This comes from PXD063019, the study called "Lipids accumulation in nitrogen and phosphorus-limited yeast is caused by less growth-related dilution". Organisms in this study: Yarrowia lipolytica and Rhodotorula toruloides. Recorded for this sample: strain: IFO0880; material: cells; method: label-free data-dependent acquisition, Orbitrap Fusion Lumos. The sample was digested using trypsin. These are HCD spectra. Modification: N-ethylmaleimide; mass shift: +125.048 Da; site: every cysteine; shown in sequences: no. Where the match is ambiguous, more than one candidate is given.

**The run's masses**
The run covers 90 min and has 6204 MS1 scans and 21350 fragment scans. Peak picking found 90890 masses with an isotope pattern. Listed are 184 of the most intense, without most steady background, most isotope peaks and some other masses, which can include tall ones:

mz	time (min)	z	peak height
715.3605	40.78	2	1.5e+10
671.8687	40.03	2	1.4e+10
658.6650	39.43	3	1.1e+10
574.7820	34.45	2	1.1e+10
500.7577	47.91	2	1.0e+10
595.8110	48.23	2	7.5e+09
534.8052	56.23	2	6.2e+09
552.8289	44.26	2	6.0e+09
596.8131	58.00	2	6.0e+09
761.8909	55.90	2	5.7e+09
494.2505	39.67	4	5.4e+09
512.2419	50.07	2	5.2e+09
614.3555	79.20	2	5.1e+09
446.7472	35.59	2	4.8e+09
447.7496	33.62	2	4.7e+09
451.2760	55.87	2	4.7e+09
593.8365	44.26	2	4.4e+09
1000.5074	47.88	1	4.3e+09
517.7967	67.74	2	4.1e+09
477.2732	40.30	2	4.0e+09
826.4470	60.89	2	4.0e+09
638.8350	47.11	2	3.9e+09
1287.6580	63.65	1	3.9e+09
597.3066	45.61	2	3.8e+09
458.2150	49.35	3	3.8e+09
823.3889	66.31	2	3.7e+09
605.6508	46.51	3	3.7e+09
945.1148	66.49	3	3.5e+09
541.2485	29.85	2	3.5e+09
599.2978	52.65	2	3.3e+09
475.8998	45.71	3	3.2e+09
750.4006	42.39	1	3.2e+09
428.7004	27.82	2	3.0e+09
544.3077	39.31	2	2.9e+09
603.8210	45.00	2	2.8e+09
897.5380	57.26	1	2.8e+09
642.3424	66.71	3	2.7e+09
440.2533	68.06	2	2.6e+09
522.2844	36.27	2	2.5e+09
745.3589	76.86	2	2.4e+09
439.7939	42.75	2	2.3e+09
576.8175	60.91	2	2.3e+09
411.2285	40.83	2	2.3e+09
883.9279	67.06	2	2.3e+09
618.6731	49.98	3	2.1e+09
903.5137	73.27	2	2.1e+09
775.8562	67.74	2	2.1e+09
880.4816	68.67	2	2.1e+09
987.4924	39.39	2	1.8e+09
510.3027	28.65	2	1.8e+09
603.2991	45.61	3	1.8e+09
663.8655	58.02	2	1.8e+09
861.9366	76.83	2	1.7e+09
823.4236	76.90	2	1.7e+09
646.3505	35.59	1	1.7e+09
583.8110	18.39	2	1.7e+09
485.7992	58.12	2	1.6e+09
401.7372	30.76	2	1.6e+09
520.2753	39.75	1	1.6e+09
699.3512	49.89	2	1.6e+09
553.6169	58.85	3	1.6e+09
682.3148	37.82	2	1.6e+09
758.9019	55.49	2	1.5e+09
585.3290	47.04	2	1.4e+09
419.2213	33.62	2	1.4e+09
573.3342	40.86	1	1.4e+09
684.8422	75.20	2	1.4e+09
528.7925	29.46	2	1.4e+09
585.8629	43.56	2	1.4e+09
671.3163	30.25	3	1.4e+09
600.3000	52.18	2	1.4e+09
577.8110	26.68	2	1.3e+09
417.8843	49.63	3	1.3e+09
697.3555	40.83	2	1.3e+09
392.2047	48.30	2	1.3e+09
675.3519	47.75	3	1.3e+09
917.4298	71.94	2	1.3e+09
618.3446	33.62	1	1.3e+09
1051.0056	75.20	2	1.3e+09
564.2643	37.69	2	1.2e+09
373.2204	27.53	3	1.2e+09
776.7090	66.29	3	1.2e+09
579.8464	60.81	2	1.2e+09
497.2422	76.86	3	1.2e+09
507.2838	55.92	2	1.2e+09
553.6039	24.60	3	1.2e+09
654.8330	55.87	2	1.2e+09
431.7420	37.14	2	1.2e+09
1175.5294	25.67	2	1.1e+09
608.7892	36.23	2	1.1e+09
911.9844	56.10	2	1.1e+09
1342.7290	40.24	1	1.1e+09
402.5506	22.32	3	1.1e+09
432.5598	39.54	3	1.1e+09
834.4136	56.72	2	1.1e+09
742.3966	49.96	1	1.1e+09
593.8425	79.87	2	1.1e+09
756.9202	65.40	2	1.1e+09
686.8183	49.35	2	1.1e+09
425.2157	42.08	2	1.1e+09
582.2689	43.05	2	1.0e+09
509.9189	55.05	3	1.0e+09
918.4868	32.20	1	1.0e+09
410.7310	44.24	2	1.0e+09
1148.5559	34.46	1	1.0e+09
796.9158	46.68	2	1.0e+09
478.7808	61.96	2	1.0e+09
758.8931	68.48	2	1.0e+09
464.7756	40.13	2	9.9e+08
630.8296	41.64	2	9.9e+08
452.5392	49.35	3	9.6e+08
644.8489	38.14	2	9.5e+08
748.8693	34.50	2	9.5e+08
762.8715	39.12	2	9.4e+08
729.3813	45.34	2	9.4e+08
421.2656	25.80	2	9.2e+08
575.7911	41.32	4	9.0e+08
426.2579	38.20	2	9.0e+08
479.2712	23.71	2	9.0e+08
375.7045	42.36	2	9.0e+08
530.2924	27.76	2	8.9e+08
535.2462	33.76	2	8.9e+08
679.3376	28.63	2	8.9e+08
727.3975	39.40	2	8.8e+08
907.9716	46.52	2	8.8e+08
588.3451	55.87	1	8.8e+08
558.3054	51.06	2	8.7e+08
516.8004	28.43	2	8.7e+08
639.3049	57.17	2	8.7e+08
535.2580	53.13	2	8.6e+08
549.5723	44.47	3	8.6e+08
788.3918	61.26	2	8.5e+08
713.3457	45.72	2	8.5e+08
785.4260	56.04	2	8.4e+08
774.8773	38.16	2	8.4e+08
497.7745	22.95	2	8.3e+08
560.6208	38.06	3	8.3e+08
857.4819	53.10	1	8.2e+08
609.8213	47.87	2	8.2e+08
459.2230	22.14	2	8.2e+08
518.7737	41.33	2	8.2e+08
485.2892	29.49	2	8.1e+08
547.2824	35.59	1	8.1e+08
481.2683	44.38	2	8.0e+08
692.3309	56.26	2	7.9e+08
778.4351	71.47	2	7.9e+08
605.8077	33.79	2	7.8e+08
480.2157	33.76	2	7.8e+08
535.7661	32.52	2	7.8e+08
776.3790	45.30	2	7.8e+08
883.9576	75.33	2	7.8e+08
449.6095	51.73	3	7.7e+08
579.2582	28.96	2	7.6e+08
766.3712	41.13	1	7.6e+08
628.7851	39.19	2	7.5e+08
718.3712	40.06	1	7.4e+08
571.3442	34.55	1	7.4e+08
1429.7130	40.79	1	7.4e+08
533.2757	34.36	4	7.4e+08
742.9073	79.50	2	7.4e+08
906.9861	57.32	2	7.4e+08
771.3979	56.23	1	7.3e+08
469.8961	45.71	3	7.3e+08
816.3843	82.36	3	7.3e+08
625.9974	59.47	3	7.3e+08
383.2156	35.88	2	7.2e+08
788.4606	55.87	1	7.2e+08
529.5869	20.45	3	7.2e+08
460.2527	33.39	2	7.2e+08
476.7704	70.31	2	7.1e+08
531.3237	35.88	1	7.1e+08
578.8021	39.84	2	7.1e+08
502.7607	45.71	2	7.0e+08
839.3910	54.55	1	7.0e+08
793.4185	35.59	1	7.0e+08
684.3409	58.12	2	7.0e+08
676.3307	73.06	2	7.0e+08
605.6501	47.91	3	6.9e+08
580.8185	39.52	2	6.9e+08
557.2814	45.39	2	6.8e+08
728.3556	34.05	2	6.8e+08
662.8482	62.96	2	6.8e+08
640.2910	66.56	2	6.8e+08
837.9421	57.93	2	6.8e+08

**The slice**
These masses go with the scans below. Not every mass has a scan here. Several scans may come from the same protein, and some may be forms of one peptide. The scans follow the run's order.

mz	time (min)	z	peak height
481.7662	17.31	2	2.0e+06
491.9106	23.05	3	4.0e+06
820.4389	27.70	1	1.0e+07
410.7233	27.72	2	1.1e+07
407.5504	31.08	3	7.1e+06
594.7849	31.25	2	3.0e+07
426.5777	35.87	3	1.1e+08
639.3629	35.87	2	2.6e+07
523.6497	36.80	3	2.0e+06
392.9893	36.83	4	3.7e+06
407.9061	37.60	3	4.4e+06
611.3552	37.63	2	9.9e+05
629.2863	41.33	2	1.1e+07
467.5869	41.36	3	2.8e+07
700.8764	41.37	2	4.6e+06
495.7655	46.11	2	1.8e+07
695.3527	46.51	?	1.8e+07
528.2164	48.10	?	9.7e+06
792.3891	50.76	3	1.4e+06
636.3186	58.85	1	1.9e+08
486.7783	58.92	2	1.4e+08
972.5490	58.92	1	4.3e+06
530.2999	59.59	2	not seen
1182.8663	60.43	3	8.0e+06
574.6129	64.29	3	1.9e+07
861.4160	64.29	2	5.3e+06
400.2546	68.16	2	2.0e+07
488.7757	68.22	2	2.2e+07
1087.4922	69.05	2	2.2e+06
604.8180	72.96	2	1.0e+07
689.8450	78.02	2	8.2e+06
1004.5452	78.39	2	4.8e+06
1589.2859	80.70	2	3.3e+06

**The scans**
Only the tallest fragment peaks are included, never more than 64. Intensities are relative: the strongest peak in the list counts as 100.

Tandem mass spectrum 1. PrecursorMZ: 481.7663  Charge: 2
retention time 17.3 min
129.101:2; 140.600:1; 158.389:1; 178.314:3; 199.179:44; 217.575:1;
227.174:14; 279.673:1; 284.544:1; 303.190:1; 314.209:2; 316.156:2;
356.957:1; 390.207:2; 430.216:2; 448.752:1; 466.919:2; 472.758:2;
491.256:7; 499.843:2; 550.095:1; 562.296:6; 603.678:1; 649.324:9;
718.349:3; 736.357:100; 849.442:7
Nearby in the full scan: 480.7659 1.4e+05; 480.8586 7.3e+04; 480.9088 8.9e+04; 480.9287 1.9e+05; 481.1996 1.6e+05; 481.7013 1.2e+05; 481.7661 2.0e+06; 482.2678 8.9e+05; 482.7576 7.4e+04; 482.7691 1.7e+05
Assigned peaks: y7 (736.357), a2 (199.179), b2 (227.174), y6 (649.324), y8 (849.442), y4 (491.256), y5 (562.296), y7-H2O (718.349), prec-H2O^2 (472.758), b3 (314.209), y3 (390.207), y6-H2O^2 (316.156)
Leading candidate: IISSATSQR
Reliability: secure, 99%
Protein: ATP-dependent DNA helicase (FGENESH: predicted gene_1.102, A0A0K3CAR9)

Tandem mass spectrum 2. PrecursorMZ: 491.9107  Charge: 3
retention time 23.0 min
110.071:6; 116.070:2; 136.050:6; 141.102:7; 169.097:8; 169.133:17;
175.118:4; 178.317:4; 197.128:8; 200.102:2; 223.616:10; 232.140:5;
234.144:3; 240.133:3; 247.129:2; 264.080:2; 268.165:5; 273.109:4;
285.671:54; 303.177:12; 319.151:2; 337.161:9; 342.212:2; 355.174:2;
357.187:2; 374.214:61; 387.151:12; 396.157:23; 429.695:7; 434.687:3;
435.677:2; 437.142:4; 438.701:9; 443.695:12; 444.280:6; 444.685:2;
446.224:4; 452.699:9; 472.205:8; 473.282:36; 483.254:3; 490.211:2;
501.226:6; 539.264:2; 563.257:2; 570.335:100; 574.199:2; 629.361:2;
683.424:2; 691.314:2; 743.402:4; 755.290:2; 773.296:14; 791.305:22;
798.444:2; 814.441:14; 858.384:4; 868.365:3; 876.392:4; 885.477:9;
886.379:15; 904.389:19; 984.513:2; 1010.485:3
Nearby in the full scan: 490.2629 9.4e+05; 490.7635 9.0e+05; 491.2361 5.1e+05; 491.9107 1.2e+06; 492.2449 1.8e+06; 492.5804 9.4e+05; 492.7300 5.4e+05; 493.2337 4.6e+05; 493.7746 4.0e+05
Assigned peaks: y6 (570.335), y4 (374.214), y6^2 (285.671), y5 (473.282), b7^2 (396.157), b7 (791.305), b8 (904.389), int. PV-CO (169.133), b8-H2O (886.379), b7-H2O (773.296), b8-H2O^2 (443.695), y3 (303.177), b7-H2O^2 (387.151), b3 (337.161), b8^2 (452.699), b4-H2O (472.205), int. PV (197.128), imm(H) (110.071), b9^2 (501.226), int. PVA (268.165), y2 (232.140), y1 (175.118), a8 (876.392), b3-H2O (319.151), b4 (490.211), y7 (683.424), y10 (984.513), b2 (200.102), y7^2 (342.212), y8 (798.444), y4-NH3 (357.187)
Leading candidate: AQHH(ox)GEDLPVAAGR
Reliability: favoured, 75%
Protein: Uncharacterized protein (AAT19DRAFT_9481, A0A2T0A2B3), if the peptide is right

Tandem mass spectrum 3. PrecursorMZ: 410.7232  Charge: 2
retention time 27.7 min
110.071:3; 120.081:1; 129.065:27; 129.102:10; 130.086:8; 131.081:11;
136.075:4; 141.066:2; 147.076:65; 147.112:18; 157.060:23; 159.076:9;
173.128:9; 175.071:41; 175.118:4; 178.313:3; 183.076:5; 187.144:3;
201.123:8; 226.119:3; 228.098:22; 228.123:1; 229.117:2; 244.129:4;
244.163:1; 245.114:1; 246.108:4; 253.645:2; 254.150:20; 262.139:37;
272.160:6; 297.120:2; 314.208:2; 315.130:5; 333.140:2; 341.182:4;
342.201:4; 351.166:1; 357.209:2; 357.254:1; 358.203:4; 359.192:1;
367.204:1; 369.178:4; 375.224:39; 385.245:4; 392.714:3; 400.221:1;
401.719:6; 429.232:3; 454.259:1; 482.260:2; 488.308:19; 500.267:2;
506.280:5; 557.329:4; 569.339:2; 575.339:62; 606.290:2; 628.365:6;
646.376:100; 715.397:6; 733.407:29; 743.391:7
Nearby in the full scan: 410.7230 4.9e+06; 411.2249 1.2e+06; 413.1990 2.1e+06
Assigned peaks: y6 (646.376), a2 (147.076), y5 (575.339), b2 (175.071), y3 (375.224), y2 (262.139), y7 (733.407), b2-H2O (157.060), b3-H2O (228.098), int. ASI-H2O (254.150), y4 (488.308), y1 (147.112), int. SA-CO (131.081), y1-H2O (129.102), int. SA (159.076), int. SI-CO (173.128), y1-NH3 (130.086), int. SI (201.123), y6-H2O (628.365), prec-H2O^2 (401.719), y7-H2O (715.397), int. ASI (272.160), b4-H2O (315.130), b3 (246.108), int. ILD (342.201), y2-H2O (244.129), int. ASIL (385.245), y5-H2O (557.329), int. SILD (429.232), b4 (333.140), y3-H2O (357.209), int. SIL (314.208), int. SA-H2O (141.066), int. LD (229.117), y2-NH3 (245.114), int. SASI (359.192), y7^2 (367.204)
Leading candidate: SSASILDK
Reliability: secure, 99%
Protein: Pre-mRNA-splicing factor SLU7 (AAT19DRAFT_13474, A0A2T0AEN5)

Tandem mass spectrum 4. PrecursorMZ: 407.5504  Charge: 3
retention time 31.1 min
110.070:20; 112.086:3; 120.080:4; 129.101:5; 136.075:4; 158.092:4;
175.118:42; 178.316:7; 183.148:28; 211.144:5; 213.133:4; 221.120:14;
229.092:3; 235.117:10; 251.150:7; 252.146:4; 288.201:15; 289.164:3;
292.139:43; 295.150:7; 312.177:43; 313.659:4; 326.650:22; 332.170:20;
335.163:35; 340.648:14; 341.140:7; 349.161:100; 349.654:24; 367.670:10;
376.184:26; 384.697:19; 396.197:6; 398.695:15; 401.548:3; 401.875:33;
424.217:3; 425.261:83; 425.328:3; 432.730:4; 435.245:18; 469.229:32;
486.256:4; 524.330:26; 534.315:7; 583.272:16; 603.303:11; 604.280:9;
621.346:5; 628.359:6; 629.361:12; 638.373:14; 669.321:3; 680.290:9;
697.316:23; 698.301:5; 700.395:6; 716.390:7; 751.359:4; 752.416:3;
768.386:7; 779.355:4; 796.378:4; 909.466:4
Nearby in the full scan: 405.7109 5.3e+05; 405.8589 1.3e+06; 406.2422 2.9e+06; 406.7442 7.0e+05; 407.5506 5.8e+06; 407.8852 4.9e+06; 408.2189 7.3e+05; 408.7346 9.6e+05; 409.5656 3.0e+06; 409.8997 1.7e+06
Assigned peaks: y3 (425.261), y2 (312.177), y1 (175.118), prec-NH3^3 (401.875), y4 (524.330), b7 (697.316), imm(H) (110.070), b6 (583.272), y5 (638.373), b7-NH3 (680.290), a8 (768.386), y2-NH3 (295.150), y5-NH3 (621.346), y1-NH3 (158.092), y3^2 (213.133), b8 (796.378), b9 (909.466), b8-NH3 (779.355), a7 (669.321), imm(R-NH3) (112.086), prec-H2O^3 (401.548)
Leading candidate: N(-nh3)GDLISNVLHR
Reliability: uncertain, 45%
Protein: RHTO0S14e04082g1_1 (RHTO0S_14e04082g, A0A061BBZ7), if the peptide is right

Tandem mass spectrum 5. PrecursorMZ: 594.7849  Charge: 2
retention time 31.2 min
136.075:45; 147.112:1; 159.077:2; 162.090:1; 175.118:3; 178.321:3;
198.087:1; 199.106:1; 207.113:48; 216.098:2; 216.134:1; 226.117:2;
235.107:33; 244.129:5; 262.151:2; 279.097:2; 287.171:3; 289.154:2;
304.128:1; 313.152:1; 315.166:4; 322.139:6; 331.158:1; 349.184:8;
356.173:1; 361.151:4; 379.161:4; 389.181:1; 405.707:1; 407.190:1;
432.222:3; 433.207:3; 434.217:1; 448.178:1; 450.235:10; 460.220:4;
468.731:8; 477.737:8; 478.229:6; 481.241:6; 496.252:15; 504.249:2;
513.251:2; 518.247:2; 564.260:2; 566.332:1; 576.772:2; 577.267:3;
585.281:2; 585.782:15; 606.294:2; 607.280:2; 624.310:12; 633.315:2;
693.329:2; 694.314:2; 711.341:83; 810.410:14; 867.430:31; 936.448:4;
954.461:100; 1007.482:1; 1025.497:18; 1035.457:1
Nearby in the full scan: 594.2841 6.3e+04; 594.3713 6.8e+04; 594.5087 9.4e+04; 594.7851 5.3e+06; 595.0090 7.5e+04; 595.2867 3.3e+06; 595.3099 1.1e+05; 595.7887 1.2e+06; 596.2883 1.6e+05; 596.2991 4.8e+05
Assigned peaks: y9 (954.461), y6 (711.341), a2 (207.113), imm(Y) (136.075), b2 (235.107), y8 (867.430), y10 (1025.497), y4 (496.252), prec-H2O^2 (585.782), y7 (810.410), y5 (624.310), a5 (450.235), y9-H2O^2 (468.731), y9^2 (477.737), y3 (349.184), b5 (478.229), b3 (322.139), int. SGV (244.129), b4 (379.161), b5-H2O (460.220), b4-H2O (361.151), int. VSQ (315.166), y9-H2O (936.448), y1 (175.118), y2 (262.151), y10-H2O^2 (504.249), int. SGV-H2O (226.117), y6-NH3 (694.314), y10^2 (513.251), int. AS (159.077), y5-NH3 (607.280), int. SQ (216.098), y5-H2O (606.294), int. SQ-H2O (198.087), b3-H2O (304.128), y8^2 (434.217), y10-H2O (1007.482), int. SGVS (331.158), y7^2 (405.707), y6^2 (356.173)
Leading candidate: YASGVSQFSSR
Reliability: secure, 99%
Protein: Rho-GAP domain-containing protein (FGENESH: predicted gene_2.329, A0A0K3C6L9)

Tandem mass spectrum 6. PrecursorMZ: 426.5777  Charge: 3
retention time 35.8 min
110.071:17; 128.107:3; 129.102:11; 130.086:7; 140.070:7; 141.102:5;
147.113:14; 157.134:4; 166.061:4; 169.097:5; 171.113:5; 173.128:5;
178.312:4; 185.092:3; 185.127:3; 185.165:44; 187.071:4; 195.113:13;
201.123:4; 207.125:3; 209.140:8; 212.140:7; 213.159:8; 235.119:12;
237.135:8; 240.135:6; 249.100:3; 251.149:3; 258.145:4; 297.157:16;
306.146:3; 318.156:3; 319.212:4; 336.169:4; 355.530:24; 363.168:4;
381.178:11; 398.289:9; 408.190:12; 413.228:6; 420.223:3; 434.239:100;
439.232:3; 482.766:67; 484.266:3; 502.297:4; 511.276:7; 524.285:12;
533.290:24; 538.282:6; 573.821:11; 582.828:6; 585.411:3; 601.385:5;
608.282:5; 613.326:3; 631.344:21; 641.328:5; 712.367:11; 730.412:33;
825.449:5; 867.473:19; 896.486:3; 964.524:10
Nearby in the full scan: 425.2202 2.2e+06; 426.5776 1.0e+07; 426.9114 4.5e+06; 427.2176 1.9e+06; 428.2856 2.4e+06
Assigned peaks: y8^2 (434.239), y9^2 (482.766), a2 (185.165), y7 (730.412), y10^2 (533.290), y6 (631.344), y8 (867.473), imm(H) (110.071), y1 (147.113), y10-H2O^2 (524.285), int. PH (235.119), y11-H2O^2 (573.821), y1-H2O (129.102), y9 (964.524), b2 (213.159), int. HV (237.135), int. HV-CO (209.140), y1-NH3 (130.086), y11^2 (582.828), int. VT-CO (173.128), int. GI (171.113), y5 (502.297), int. TPH (336.169), int. VT (201.123), int. TPH-H2O (318.156), int. PH-CO (207.125)
Leading candidate: LVTPHVEQGGIK
Reliability: secure, 99%
Protein: BY PROTMAP: gi|472587012|gb|EMS24511.1| dihydroorotase [Rhodosporidium toruloides NP11] gi|647394803|emb|CDR36037.1| RHTO0S01e12794g1_1 [Rhodosporidium toruloides] (FGENESH: predicted gene_2.338, A0A0K3C8W9)

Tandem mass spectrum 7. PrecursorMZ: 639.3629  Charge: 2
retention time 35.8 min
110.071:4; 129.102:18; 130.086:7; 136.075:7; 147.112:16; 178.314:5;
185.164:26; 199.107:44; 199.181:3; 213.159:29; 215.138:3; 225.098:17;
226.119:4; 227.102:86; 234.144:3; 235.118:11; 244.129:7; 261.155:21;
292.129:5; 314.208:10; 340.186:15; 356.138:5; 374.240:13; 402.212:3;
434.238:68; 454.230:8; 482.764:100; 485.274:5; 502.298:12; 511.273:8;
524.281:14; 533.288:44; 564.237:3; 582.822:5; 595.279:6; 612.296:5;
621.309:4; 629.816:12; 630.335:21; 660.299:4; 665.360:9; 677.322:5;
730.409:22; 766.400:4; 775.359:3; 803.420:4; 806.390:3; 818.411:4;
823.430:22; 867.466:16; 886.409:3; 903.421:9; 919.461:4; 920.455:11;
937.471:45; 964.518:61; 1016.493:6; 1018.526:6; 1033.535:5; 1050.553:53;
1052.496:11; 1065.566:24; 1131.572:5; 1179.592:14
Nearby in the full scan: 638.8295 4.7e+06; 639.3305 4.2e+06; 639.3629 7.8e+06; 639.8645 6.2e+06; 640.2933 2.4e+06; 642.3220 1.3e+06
Same neutral mass as scan 6, in a different charge state and at about the same time. Shared peaks include scan 6's y5, y7, y8, y8^2, y9, y9^2, y10^2 and y11^2.
Assigned peaks: y9^2 (482.764), y8^2 (434.238), y9 (964.518), y10^2 (533.288), int. TP (199.107), b2 (213.159), a2 (185.164), y10 (1065.566), y7 (730.409), y1-H2O (129.102), y8 (867.466), y1 (147.112), y10-H2O^2 (524.281), y4 (374.240), y5 (502.298), int. PH (235.118), b3 (314.208), y1-NH3 (130.086), b10 (1018.526), y5-NH3 (485.274), y11^2 (582.822), imm(H) (110.071)
Leading candidate: LVTPHVEQGGIK
Reliability: secure, 99%
Protein: BY PROTMAP: gi|472587012|gb|EMS24511.1| dihydroorotase [Rhodosporidium toruloides NP11] gi|647394803|emb|CDR36037.1| RHTO0S01e12794g1_1 [Rhodosporidium toruloides] (FGENESH: predicted gene_2.338, A0A0K3C8W9)

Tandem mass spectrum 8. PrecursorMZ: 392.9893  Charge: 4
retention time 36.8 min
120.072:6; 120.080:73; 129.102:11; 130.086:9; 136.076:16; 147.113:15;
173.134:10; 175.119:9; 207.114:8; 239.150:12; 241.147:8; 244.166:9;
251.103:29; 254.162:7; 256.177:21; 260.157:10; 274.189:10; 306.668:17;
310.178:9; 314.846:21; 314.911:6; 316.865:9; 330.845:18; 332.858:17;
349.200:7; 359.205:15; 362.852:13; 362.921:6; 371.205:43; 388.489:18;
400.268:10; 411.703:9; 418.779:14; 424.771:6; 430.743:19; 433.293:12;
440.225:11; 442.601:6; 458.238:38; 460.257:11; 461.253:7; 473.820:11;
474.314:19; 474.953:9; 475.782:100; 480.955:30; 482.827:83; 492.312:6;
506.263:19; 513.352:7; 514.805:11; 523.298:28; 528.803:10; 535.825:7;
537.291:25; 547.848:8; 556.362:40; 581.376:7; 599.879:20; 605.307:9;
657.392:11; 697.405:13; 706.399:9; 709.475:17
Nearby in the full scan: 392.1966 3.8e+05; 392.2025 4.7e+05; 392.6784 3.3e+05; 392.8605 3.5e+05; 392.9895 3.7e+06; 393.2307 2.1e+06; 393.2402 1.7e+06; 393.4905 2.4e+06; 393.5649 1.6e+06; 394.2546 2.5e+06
Assigned peaks: y8^2 (482.827), b2-NH3^2 (120.080), b3 (371.205), y9^2 (556.362), b4 (458.238), b2 (256.177), y10^2 (599.879), b7^2 (430.743), y8-NH3^2 (474.314), prec-H2O^4 (388.489), y6 (709.475), y1 (147.113), b2-NH3 (239.150), y7^2 (433.293), y11^2 (657.392), y1-H2O (129.102), b4-H2O (440.225), y3 (400.268), b9^2 (528.803), b5 (605.307), y2 (244.166), y1-NH3 (130.086), b12^3 (474.953), y9-NH3^2 (547.848), int. RP (254.162), y4 (513.352), b11^3 (442.601)
Leading candidate: RVDSFVRPVIRPK
Reliability: secure, 99%
Protein: Proteophosphoglycan ppg4 (FGENESH: predicted gene_2.182, A0A0K3C925)

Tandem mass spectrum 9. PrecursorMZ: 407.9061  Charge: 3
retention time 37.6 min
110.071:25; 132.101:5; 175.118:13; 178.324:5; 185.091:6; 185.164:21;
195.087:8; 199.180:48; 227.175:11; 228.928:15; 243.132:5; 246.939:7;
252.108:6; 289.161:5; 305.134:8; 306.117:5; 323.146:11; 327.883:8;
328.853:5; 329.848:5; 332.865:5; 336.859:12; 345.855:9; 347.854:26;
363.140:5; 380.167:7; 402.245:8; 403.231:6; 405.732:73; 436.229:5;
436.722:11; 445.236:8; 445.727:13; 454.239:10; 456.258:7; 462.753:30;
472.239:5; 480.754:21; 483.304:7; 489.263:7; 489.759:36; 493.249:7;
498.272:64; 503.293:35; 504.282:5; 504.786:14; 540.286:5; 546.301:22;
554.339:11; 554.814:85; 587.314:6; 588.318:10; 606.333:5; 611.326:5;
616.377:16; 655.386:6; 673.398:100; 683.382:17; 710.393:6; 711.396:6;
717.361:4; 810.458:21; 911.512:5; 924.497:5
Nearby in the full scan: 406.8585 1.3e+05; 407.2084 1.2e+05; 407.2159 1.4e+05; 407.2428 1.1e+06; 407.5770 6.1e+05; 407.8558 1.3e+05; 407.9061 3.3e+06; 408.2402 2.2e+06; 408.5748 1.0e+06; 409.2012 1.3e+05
Assigned peaks: y6 (673.398), y10^2 (554.814), y7^2 (405.732), y9^2 (498.272), a2 (199.180), y9-NH3^2 (489.759), y4 (503.293), y8^2 (462.753), imm(H) (110.071), y10-NH3^2 (546.301), y7 (810.458), y5 (616.377), y1 (175.118), b2 (227.175), int. ANH (323.146), y8-NH3^2 (454.239), b6-H2O (588.318), y3 (402.245), int. HG (195.087), y9-H2O^2 (489.263), int. ANHG (380.167), y6-H2O (655.386), int. NH (252.108), y8 (924.497), int. LANH (436.229), b6 (606.333), y2 (289.161)
Leading candidate: ILANHGITLNR
Reliability: secure, 99%
Protein: [histone H3]-trimethyl-L-lysine(9) demethylase (FGENESH: predicted gene_4.59, A0A0K3CCW9)
Further peaks fit a co-eluting peptide: VLPSIVAHGQAK/3 at m/z 407.24, with y4 (403.231), y5 (540.286), y6 (611.326), y7 (710.393)

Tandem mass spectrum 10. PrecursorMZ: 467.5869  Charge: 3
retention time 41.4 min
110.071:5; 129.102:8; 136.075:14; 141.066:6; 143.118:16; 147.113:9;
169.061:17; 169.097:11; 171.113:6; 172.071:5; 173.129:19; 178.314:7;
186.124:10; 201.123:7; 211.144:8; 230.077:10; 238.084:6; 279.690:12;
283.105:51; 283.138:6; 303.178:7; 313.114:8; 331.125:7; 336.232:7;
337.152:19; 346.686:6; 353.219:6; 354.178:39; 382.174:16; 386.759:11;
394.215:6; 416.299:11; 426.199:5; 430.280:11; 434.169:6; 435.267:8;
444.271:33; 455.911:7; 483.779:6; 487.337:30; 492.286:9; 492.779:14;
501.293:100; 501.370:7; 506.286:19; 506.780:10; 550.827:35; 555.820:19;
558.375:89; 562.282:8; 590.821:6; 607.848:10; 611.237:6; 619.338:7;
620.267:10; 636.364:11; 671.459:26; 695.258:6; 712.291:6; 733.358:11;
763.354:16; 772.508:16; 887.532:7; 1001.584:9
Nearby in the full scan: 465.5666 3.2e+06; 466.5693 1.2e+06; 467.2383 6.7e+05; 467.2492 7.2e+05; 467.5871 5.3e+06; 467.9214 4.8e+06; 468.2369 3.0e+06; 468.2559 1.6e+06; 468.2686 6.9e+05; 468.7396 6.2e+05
Assigned peaks: y9^2 (501.293), y5 (558.375), b3-H2O (283.105), y10^2 (550.827), y8^2 (444.271), y4 (487.337), y6 (671.459), b2-H2O (169.061), b4-H2O (382.174), y7 (772.508), y9-NH3^2 (492.779), y5^2 (279.690), y7^2 (386.759), y3 (416.299), y12^2 (636.364), y11^2 (607.848), int. ND (230.077), y9 (1001.584), y9-H2O^2 (492.286), y1 (147.113), y8-H2O^2 (435.267), int. NDT-H2O (313.114), y1-H2O (129.102), y6^2 (336.232), int. NDT (331.125), y8 (887.532), b7-H2O (712.291), int. GN (172.071)
Leading candidate: EGNVNDTIAALRK
Reliability: secure, 99%
Protein: Proteophosphoglycan ppg4 (FGENESH: predicted gene_2.182, A0A0K3C925)

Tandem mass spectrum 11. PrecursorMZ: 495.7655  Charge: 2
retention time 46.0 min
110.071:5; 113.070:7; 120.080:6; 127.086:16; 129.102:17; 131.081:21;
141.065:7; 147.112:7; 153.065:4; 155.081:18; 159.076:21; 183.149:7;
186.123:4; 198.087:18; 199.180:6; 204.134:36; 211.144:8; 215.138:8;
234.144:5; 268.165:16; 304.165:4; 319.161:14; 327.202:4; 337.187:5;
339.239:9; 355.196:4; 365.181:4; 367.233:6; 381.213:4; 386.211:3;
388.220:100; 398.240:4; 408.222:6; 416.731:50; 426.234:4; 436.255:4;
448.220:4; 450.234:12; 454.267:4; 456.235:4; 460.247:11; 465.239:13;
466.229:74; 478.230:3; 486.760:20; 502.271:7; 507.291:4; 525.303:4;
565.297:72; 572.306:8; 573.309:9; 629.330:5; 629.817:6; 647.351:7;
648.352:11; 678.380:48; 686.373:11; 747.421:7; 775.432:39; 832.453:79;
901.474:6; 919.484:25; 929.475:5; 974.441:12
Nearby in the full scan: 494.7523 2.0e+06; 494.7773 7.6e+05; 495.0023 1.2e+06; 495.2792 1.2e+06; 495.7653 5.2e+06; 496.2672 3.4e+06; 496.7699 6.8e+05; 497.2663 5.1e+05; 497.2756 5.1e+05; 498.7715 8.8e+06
Assigned peaks: y7^2 (388.220), y8 (832.453), y4 (466.229), y5 (565.297), y8^2 (416.731), y6 (678.380), y7 (775.432), y2 (204.134), y9 (919.484), a2 (131.081), b2 (159.076), prec-H2O^2 (486.760), int. GP (155.081), b3-H2O (198.087), y1-H2O (129.102), int. GP-CO (127.086), int. GPL (268.165), y3 (319.161), y9^2 (460.247), int. PL (211.144), int. PLVFD (572.306), y1 (147.112), b2-H2O (141.065), int. PL-CO (183.149), b5-H2O (408.222), int. GPLV (367.233), y9-H2O (901.474), imm(F) (120.080), int. PLVFDG (629.330), y2-H2O (186.123), a5 (398.240), b5 (426.234), b6 (525.303), b6-H2O (507.291), int. SGPL (355.196), y4-H2O (448.220)
Leading candidate: ASGPLVFDGK
Reliability: secure, 99%
Protein: Proteophosphoglycan ppg4 (FGENESH: predicted gene_2.182, A0A0K3C925)

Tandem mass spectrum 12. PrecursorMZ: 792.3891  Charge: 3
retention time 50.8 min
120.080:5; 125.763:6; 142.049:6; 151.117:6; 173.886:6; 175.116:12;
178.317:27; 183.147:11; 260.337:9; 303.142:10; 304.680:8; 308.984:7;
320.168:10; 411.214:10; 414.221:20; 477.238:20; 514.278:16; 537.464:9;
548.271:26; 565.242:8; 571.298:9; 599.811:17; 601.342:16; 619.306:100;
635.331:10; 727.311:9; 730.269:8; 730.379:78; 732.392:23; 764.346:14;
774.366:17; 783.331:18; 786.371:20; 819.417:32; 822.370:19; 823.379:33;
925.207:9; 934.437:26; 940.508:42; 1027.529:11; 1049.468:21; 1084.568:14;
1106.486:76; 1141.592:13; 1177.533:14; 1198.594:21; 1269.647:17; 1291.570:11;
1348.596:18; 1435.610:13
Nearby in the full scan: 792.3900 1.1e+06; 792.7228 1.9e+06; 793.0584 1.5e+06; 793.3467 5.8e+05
Assigned peaks: y6 (619.306), b6 (730.379), y11 (1106.486), b8 (940.508), y18^2 (823.379), y8 (819.417), y5 (548.271), y9 (934.437), y7 (732.392), y10 (1049.468), b12 (1198.594), y4 (477.238), b7^2 (414.221), prec-H2O^3 (786.371), b17^2 (822.370), y15 (1348.596), b12^2 (599.811), b13 (1269.647), b9^2 (514.278), b5 (601.342), b10 (1084.568), y12 (1177.533), y16 (1435.610), b11 (1141.592), y1 (175.116), b9 (1027.529), y14 (1291.570), b13^2 (635.331), b2-NH3 (303.142), b2 (320.168), b11^2 (571.298)
Leading candidate: YRPALEPLSGGGAGDDSIAANTSR
Reliability: secure, 99%
Protein: Cytoplasmic protein (FGENESH: predicted gene_5.595, A0A0K3CBQ8)

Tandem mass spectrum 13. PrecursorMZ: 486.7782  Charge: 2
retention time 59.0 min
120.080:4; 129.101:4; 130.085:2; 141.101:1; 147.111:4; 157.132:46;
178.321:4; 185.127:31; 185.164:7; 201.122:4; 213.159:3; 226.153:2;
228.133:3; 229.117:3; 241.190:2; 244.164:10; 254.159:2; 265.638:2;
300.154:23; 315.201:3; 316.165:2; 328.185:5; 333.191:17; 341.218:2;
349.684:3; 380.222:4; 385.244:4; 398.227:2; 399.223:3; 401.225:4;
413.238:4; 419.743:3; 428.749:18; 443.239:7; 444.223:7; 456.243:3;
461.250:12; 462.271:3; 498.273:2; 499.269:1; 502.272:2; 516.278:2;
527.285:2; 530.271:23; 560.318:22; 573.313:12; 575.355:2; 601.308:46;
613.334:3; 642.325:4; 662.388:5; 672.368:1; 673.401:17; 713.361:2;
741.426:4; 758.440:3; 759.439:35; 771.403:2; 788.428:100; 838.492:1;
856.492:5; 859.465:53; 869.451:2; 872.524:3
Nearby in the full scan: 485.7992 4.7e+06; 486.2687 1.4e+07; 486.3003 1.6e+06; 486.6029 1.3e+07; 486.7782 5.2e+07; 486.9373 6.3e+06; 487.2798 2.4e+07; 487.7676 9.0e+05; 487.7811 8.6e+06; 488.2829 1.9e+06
Assigned peaks: y6 (788.428), y7 (859.465), a2 (157.132), b2 (185.127), b3 (300.154), y4 (560.318), y5 (673.401), y2 (333.191), y3 (461.250), y3-NH3 (444.223), int. LV-CO (185.164), y3-H2O (443.239), int. DLV (328.185), y1 (147.111), b4 (413.238), int. DL-CO (201.122), a4 (385.244), y1-H2O (129.101), int. LV (213.159), int. DLVQ (456.243), int. VQ (228.133), int. DL (229.117), int. ADLV (399.223), y1-NH3 (130.085), y2-NH3 (316.165), y6-NH3 (771.403), int. LVQ (341.218)
Leading candidate: LADLVQWK
Reliability: secure, 99%
Protein: Uncharacterized protein (AAT19DRAFT_12124, A0A2T0AFB1)
Further peaks fit a co-eluting peptide: RPFEAPPSLFAPK/3 at m/z 486.27, with y2 (244.164), b2 (254.159), y3 (315.201), b3 (401.225), y4 (462.271), b4 (530.271), y5 (575.355), b5 (601.308), y6 (662.388), y7 (759.439), y8 (856.492)

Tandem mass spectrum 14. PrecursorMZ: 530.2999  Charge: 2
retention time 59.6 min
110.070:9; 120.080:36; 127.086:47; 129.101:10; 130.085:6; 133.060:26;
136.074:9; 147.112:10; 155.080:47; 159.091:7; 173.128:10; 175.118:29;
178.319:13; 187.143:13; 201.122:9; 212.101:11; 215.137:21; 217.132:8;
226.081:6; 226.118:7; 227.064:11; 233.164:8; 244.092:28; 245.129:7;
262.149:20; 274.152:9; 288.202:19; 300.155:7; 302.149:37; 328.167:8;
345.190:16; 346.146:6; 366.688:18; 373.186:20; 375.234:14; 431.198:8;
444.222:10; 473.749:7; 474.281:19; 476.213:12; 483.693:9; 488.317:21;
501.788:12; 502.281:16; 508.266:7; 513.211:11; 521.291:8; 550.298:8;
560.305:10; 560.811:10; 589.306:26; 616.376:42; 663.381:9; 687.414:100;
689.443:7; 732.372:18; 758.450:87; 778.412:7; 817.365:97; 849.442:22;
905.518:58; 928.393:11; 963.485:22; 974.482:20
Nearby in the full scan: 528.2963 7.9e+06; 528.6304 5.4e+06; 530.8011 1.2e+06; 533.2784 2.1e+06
Assigned peaks: y6 (687.414), y7 (758.450), y8 (905.518), b2 (155.080), a2 (127.086), y5 (616.376), b3 (302.149), imm(F) (120.080), y1 (175.118), y4 (488.317), b4 (373.186), y2 (262.149), a4 (345.190), y3 (375.234), y9^2 (501.788), int. LS-CO (173.128), b5 (444.222), int. LS (201.122), a3 (274.152), int. PF-CO (217.132), prec-H2O^2 (521.291), int. PF (245.129)
Leading candidate: GPFAAQLLSR
Reliability: secure, 99%
Protein: Rhodanese-like domain-containing protein (FGENESH: predicted gene_5.590, A0A0K3CBQ3)

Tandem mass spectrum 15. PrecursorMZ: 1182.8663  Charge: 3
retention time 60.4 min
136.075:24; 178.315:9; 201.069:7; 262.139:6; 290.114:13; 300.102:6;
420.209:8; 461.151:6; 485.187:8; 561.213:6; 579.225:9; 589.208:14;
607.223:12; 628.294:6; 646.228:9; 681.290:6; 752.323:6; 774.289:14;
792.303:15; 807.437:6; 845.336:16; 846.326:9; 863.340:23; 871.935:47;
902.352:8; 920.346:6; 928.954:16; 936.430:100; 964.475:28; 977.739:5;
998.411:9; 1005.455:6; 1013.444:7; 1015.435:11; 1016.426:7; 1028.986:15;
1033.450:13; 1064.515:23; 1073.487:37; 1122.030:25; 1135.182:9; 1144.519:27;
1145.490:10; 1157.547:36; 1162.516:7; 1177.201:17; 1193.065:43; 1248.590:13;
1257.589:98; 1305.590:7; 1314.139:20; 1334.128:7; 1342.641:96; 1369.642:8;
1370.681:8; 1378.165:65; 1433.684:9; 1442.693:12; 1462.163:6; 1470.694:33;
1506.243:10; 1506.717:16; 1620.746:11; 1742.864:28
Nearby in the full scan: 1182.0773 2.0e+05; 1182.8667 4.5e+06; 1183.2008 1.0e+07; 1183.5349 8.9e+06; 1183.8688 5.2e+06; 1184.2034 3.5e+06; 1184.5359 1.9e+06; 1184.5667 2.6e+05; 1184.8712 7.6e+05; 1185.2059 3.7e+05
Assigned peaks: y10 (936.430), y13 (1257.589), y28^2 (1342.641), y29^2 (1378.165), y18^2 (871.935), y25^2 (1193.065), y11 (1073.487), y24^2 (1157.547), y31^2 (1470.694), y18 (1742.864), y20^2 (964.475), y12 (1144.519), y23^2 (1122.030), imm(Y) (136.075), y22^2 (1064.515), b8 (863.340), y27^2 (1314.139), prec-NH3^3 (1177.201), b8-H2O (845.336), y19^2 (928.954), b7 (792.303), y21^2 (1028.986), b5-H2O (589.208), b7-H2O (774.289), b3-H2O (290.114), b10 (1033.450), y26-H2O^2 (1248.590), b5 (607.223), b10-H2O (1015.435), y32^2 (1506.243), a5 (579.225), y30-NH3^2 (1433.684), b6-H2O (646.228), y14 (1370.681), y4 (420.209), b9-H2O (902.352), y29-NH3^2 (1369.642), y28-NH3^2 (1334.128), b10-NH3 (1016.426), b9 (920.346), y2 (262.139), int. CA (300.102), y31-NH3^2 (1462.163), a10 (1005.455)
Leading candidate: GSYCAGQAGIEAADAEANPSSTILAHPSSSSASADK
Reliability: secure, 99%
Protein: Pre-mRNA-splicing factor SLU7 (AAT19DRAFT_13474, A0A2T0AEN5)

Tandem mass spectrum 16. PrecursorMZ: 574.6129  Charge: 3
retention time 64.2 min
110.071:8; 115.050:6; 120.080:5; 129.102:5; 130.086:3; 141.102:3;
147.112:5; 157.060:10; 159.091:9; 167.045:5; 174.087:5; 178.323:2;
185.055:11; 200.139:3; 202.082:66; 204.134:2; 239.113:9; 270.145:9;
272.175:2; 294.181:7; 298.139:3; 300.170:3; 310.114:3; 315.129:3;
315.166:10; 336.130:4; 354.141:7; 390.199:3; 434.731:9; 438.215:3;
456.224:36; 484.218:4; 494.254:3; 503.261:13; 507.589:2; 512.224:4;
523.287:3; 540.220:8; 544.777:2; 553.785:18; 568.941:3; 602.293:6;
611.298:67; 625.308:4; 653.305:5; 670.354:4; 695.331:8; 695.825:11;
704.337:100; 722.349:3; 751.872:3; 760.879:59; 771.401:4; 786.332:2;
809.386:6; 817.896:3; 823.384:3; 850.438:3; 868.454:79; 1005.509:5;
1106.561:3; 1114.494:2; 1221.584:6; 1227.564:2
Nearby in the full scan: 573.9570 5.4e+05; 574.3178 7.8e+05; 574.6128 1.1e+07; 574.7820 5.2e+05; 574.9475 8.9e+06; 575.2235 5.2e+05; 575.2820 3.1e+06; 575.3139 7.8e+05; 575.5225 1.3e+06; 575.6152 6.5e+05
Assigned peaks: y11^2 (704.337), y7 (868.454), y10^2 (611.298), b2 (202.082), y12^2 (760.879), y9^2 (553.785), y8^2 (503.261), b2-NH3 (185.055), y11-NH3^2 (695.825), b3 (315.166), int. TH (239.113), imm(W) (159.091), y7^2 (434.731), imm(H) (110.071), y11-H2O^2 (695.331), int. WDTH (540.220), int. DTH (354.141), y2 (294.181), y10-H2O^2 (602.293), y13-NH3^2 (809.386), y10 (1221.584), y8 (1005.509), imm(F) (120.080), y1 (147.112), a2 (174.087), y1-H2O (129.102), y6 (771.401), y5 (670.354), int. DTH-H2O (336.130), b4-NH3 (484.218), y12-H2O^2 (751.872), y13^2 (817.896), y7-H2O (850.438), y4 (523.287), prec-NH3^3 (568.941), int. PTFTQF (722.349), b3-NH3 (298.139), y9 (1106.561), y1-NH3 (130.086), int. LW (300.170), y8-H2O^2 (494.254), int. LW-CO (272.175), y9-H2O^2 (544.777), y12^3 (507.589)
Leading candidate: SNLWDTHPTFTQFK
Reliability: secure, 99%
Protein: Ribosome production factor 2 homolog (RHTO0S_15e02916g, A0A061BD40)

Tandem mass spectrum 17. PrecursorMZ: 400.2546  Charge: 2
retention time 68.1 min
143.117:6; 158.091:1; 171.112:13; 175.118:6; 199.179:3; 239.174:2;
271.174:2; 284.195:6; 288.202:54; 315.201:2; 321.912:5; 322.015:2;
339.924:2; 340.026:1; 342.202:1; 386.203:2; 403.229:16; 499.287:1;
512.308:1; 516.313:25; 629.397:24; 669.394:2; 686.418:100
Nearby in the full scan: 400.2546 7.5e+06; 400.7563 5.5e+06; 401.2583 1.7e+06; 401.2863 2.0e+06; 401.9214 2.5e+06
Assigned peaks: y6 (686.418), y2 (288.202), y4 (516.313), y5 (629.397), y3 (403.229), b2 (171.112), b3 (284.195), a2 (143.117), y1 (175.118), y2-NH3 (271.174), y5^2 (315.201), y3-NH3 (386.203), y6-NH3 (669.394), y1-NH3 (158.091), b5 (512.308), y4-NH3 (499.287), int. LLD (342.202)
Leading candidate: IGLLDLR
Reliability: secure, 99%
Protein: ATP-binding cassette transporter (AAT19DRAFT_14463, A0A2T0ABQ6)

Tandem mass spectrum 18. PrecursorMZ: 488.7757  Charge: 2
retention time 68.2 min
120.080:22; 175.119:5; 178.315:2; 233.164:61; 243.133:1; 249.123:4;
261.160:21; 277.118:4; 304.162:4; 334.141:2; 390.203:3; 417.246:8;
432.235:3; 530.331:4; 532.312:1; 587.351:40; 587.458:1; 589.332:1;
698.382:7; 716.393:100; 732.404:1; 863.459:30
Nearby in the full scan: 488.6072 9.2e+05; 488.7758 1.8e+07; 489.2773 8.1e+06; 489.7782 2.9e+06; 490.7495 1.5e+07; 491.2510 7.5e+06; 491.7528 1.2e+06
Assigned peaks: y6 (716.393), a2 (233.164), y5 (587.351), y7 (863.459), imm(F) (120.080), b2 (261.160), y3 (417.246), y6-H2O (698.382), y1 (175.119), int. FE (277.118), y2 (304.162), y4 (530.331), int. FE-CO (249.123), y7^2 (432.235), b3 (390.203), int. FEG (334.141), int. LE (243.133)
Leading candidate: LFEGLLER
Reliability: secure, 99%
Protein: Rhodanese-like domain-containing protein (FGENESH: predicted gene_5.590, A0A0K3CBQ3)

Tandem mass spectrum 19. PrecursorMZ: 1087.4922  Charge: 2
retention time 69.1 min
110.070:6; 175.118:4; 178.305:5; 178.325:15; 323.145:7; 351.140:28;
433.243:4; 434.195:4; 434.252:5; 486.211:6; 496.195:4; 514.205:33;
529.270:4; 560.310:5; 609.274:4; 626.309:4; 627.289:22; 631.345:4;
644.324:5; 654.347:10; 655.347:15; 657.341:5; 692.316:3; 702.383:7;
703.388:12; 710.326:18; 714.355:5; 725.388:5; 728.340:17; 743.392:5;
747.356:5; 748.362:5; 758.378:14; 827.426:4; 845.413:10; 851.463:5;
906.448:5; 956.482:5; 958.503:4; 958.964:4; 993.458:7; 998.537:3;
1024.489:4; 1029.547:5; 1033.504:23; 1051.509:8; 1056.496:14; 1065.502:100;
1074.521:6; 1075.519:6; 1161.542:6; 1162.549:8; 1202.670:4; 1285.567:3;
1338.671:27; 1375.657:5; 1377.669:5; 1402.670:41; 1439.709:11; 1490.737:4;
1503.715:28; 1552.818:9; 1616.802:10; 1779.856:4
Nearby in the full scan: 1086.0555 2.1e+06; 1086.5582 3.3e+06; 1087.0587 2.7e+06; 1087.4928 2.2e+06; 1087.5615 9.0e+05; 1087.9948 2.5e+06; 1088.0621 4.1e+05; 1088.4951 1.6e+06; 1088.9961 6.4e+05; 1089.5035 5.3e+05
Assigned peaks: nothing assigned
Leading candidate: no reliable match

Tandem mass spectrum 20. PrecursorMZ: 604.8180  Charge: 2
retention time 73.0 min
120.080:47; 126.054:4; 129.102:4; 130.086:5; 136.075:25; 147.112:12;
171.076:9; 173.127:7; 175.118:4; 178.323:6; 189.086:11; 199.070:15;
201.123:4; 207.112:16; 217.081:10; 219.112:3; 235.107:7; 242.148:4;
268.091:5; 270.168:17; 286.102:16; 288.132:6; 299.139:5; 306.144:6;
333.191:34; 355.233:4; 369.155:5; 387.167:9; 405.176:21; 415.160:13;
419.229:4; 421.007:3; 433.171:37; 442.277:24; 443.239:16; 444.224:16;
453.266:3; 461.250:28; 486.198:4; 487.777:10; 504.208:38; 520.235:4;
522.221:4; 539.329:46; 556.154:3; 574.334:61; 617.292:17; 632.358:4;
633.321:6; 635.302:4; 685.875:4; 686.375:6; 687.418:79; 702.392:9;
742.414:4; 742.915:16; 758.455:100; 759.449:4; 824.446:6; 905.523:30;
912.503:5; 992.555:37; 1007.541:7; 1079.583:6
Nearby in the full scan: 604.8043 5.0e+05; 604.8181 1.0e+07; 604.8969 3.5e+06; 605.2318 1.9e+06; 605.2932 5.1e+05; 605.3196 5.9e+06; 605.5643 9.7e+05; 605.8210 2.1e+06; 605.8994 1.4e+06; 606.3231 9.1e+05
Assigned peaks: y6 (758.455), y5 (687.418), y4 (574.334), imm(F) (120.080), b5-H2O (504.208), y8 (992.555), b4-H2O (433.171), y2 (333.191), y7 (905.523), y3 (461.250), b6-H2O (617.292), b3-H2O (286.102), y3-NH3 (444.224), y3-H2O (443.239), int. SF-CO (207.112), b2-H2O (199.070), y1 (147.112), a2 (189.086), y8-H2O^2 (487.777), b2 (217.081), int. SF (235.107), int. SFA (306.144), int. SFA-H2O (288.132), y9 (1079.583), y1-NH3 (130.086), int. LIQ (355.233), int. IQ (242.148), int. SFAL (419.229), b5 (522.221), b6 (635.302), y1-H2O (129.102), y7^2 (453.266), int. FA (219.112)
Leading candidate: ESSFALIQWK
Reliability: secure, 99%
Protein: Rho-GAP domain-containing protein (FGENESH: predicted gene_2.329, A0A0K3C6L9)

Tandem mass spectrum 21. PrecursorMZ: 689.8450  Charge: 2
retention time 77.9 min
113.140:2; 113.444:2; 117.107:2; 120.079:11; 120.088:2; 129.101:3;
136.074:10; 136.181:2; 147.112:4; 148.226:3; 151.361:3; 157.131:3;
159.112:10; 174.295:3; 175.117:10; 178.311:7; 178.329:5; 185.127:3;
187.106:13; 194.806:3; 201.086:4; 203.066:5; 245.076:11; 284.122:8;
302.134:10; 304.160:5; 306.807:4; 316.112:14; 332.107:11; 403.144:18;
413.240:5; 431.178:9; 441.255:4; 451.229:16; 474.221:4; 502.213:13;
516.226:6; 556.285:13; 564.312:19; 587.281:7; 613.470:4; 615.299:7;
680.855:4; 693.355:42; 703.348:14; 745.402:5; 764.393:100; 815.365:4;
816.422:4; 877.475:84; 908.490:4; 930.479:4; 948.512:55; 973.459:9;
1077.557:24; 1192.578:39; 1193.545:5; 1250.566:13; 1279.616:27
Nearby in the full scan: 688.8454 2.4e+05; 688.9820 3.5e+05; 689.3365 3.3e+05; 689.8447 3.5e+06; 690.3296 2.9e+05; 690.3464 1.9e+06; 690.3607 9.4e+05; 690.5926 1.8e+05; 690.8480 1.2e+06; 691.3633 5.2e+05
Assigned peaks: y6 (764.393), y7 (877.475), y8 (948.512), y5 (693.355), y10 (1192.578), y11 (1279.616), y9 (1077.557), y4 (564.312), int. SDEA (403.144), y3 (451.229), int. DEA (316.112), b2 (187.106), b5 (502.213), int. DE (245.076), imm(F) (120.079), int. SDE (332.107), y1 (175.117), a2 (159.112), b3 (302.134), b4 (431.178), b3-H2O (284.122), b6 (615.299), y2 (304.160), int. SD (203.066), a5 (474.221), b8 (815.365), int. EA (201.086), int. AL (185.127), int. AL-CO (157.131)
Leading candidate: VSDEALAELFER
Reliability: secure, 99%
Protein: Proteophosphoglycan ppg4 (FGENESH: predicted gene_2.182, A0A0K3C925)

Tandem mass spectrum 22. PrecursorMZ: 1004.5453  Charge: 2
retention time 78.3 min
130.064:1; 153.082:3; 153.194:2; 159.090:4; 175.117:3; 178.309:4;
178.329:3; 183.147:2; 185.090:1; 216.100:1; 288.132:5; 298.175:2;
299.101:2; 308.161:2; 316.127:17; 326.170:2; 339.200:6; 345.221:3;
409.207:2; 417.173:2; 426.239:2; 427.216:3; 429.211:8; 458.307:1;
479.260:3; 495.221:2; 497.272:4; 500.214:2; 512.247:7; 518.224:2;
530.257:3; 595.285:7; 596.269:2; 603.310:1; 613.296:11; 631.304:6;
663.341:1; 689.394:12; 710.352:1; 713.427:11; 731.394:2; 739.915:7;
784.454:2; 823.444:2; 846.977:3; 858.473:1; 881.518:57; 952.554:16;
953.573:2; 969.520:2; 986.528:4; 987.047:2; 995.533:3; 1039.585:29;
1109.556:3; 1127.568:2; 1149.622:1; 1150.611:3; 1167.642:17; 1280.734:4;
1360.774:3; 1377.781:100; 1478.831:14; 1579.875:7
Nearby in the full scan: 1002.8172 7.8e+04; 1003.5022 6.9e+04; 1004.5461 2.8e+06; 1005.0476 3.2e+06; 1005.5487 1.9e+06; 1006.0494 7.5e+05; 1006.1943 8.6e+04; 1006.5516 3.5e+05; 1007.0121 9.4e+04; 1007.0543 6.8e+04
Assigned peaks: y14 (1377.781), y9 (881.518), y11 (1039.585), b2 (316.127), y12 (1167.642), y10 (952.554), y15 (1478.831), y14^2 (689.394), b5-H2O (613.296), y7 (713.427), b3 (429.211), y16 (1579.875), y15^2 (739.915), b4-H2O (512.247), int. PIQ (339.200), b5 (631.304), a2 (288.132), y13 (1280.734), imm(W) (159.090), int. PIQSA (497.272), y12-NH3 (1150.611), y17^2 (846.977), b4 (530.257), y3 (345.221), prec-H2O^2 (995.533), y1 (175.117), b10-H2O (1109.556), b10 (1127.568), y15-NH3^2 (731.394), y8 (784.454), int. PS (185.090), y4 (458.307), y12-H2O (1149.622), b6-H2O (710.352), a5 (603.310)
Leading candidate: WELTTPIQSAPAPSALAVR
Reliability: secure, 99%
Protein: Ubiquitin carboxyl-terminal hydrolase (FGENESH: predicted gene_3.164, A0A0K3CB47)

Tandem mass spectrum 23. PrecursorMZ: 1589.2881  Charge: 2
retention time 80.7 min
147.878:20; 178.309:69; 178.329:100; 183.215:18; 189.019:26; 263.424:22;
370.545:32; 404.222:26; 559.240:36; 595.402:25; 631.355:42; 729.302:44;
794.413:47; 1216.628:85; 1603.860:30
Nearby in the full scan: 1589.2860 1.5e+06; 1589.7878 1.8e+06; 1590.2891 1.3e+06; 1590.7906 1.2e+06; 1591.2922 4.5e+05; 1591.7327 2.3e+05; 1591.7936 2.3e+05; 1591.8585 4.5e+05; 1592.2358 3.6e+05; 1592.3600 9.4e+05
Assigned peaks: y6 (794.413), b8-H2O (729.302), y5 (631.355), b6 (559.240), y14 (1603.860), y3 (404.222)
Leading candidate: (ac)-SSPSSASTPSSYPAPQPTNSLLLAYQVQTR
Reliability: uncertain, 60%
Protein: precorrin-2 dehydrogenase (AAT19DRAFT_13569, A0A2T0ABX6), if the peptide is right

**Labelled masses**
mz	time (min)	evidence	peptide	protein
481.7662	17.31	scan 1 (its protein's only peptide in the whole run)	IISSATSQR	ATP-dependent DNA helicase (A0A0K3CAR9) (rests on one peptide)
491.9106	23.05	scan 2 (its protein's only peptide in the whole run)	AQHH(ox)GEDLPVAAGR (uncertain)	Uncharacterized protein (A0A2T0A2B3), if the peptide is right (rests on one peptide)
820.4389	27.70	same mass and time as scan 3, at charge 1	SSASILDK	Pre-mRNA-splicing factor SLU7 (A0A2T0AEN5)
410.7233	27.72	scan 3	SSASILDK	Pre-mRNA-splicing factor SLU7 (A0A2T0AEN5)
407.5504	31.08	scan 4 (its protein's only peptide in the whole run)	N(-nh3)GDLISNVLHR (only a guess)	RHTO0S14e04082g1_1 (A0A061BBZ7), if the peptide is right (rests on one peptide)
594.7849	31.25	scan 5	YASGVSQFSSR	Rho-GAP domain-containing protein (A0A0K3C6L9)
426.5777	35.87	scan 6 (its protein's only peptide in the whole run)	LVTPHVEQGGIK	BY PROTMAP: gi|472587012|gb|EMS24511.1| dihydroorotase [Rhodosporidium toruloides NP11] gi|647394803|emb|CDR36037.1| RHTO0S01e12794g1_1 [Rhodosporidium toruloides] (A0A0K3C8W9) (rests on one peptide)
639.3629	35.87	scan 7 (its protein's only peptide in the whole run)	LVTPHVEQGGIK	BY PROTMAP: gi|472587012|gb|EMS24511.1| dihydroorotase [Rhodosporidium toruloides NP11] gi|647394803|emb|CDR36037.1| RHTO0S01e12794g1_1 [Rhodosporidium toruloides] (A0A0K3C8W9) (rests on one peptide)
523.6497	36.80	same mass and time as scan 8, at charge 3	RVDSFVRPVIRPK	Proteophosphoglycan ppg4 (A0A0K3C925)
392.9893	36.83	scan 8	RVDSFVRPVIRPK	Proteophosphoglycan ppg4 (A0A0K3C925)
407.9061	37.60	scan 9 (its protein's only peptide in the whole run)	ILANHGITLNR	[histone H3]-trimethyl-L-lysine(9) demethylase (A0A0K3CCW9) (rests on one peptide)
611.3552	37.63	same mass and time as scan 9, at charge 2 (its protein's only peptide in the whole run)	ILANHGITLNR	[histone H3]-trimethyl-L-lysine(9) demethylase (A0A0K3CCW9) (rests on one peptide)
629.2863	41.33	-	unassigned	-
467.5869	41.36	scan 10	EGNVNDTIAALRK	Proteophosphoglycan ppg4 (A0A0K3C925)
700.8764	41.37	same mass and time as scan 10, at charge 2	EGNVNDTIAALRK	Proteophosphoglycan ppg4 (A0A0K3C925)
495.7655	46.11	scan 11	ASGPLVFDGK	Proteophosphoglycan ppg4 (A0A0K3C925)
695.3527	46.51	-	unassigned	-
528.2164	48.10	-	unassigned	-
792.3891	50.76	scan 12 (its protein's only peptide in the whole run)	YRPALEPLSGGGAGDDSIAANTSR	Cytoplasmic protein (A0A0K3CBQ8) (rests on one peptide)
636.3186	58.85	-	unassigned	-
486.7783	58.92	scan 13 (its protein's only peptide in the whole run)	LADLVQWK	Uncharacterized protein (A0A2T0AFB1) (rests on one peptide)
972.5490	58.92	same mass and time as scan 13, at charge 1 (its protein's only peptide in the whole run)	LADLVQWK	Uncharacterized protein (A0A2T0AFB1) (rests on one peptide)
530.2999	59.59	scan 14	GPFAAQLLSR	Rhodanese-like domain-containing protein (A0A0K3CBQ3)
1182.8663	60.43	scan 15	GSYCAGQAGIEAADAEANPSSTILAHPSSSSASADK	Pre-mRNA-splicing factor SLU7 (A0A2T0AEN5)
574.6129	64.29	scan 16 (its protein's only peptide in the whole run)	SNLWDTHPTFTQFK	Ribosome production factor 2 homolog (A0A061BD40) (rests on one peptide)
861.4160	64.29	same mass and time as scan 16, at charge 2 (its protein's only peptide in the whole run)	SNLWDTHPTFTQFK	Ribosome production factor 2 homolog (A0A061BD40) (rests on one peptide)
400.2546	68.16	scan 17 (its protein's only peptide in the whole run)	IGLLDLR	ATP-binding cassette transporter (A0A2T0ABQ6) (rests on one peptide)
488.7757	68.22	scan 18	LFEGLLER	Rhodanese-like domain-containing protein (A0A0K3CBQ3)
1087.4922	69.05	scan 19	unassigned	-
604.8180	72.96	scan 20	ESSFALIQWK	Rho-GAP domain-containing protein (A0A0K3C6L9)
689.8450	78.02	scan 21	VSDEALAELFER	Proteophosphoglycan ppg4 (A0A0K3C925)
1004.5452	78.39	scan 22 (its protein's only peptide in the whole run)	WELTTPIQSAPAPSALAVR	Ubiquitin carboxyl-terminal hydrolase (A0A0K3CB47) (rests on one peptide)
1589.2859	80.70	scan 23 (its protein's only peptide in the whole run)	(ac)-SSPSSASTPSSYPAPQPTNSLLLAYQVQTR (uncertain)	precorrin-2 dehydrogenase (A0A2T0ABX6), if the peptide is right (rests on one peptide)

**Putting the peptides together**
- Scans 3 and 15: 2 peptides of Pre-mRNA-splicing factor SLU7 (AAT19DRAFT_13474, A0A2T0AEN5). These scans cover residues 368-375 and 454-489 of its 575 residues.
- Scans 5 and 20: 2 peptides of Rho-GAP domain-containing protein (FGENESH: predicted gene_2.329, A0A0K3C6L9). These scans cover residues 548-557 and 974-984 of its 1026 residues.
- Scans 8, 10, 11 and 21: 4 peptides of Proteophosphoglycan ppg4 (FGENESH: predicted gene_2.182, A0A0K3C925). These scans cover residues 11-20, 419-430, 456-468 and 938-950 of its 1787 residues.
- Scans 14 and 18: 2 peptides of Rhodanese-like domain-containing protein (FGENESH: predicted gene_5.590, A0A0K3CBQ3). These scans cover residues 92-101 and 134-141 of its 178 residues.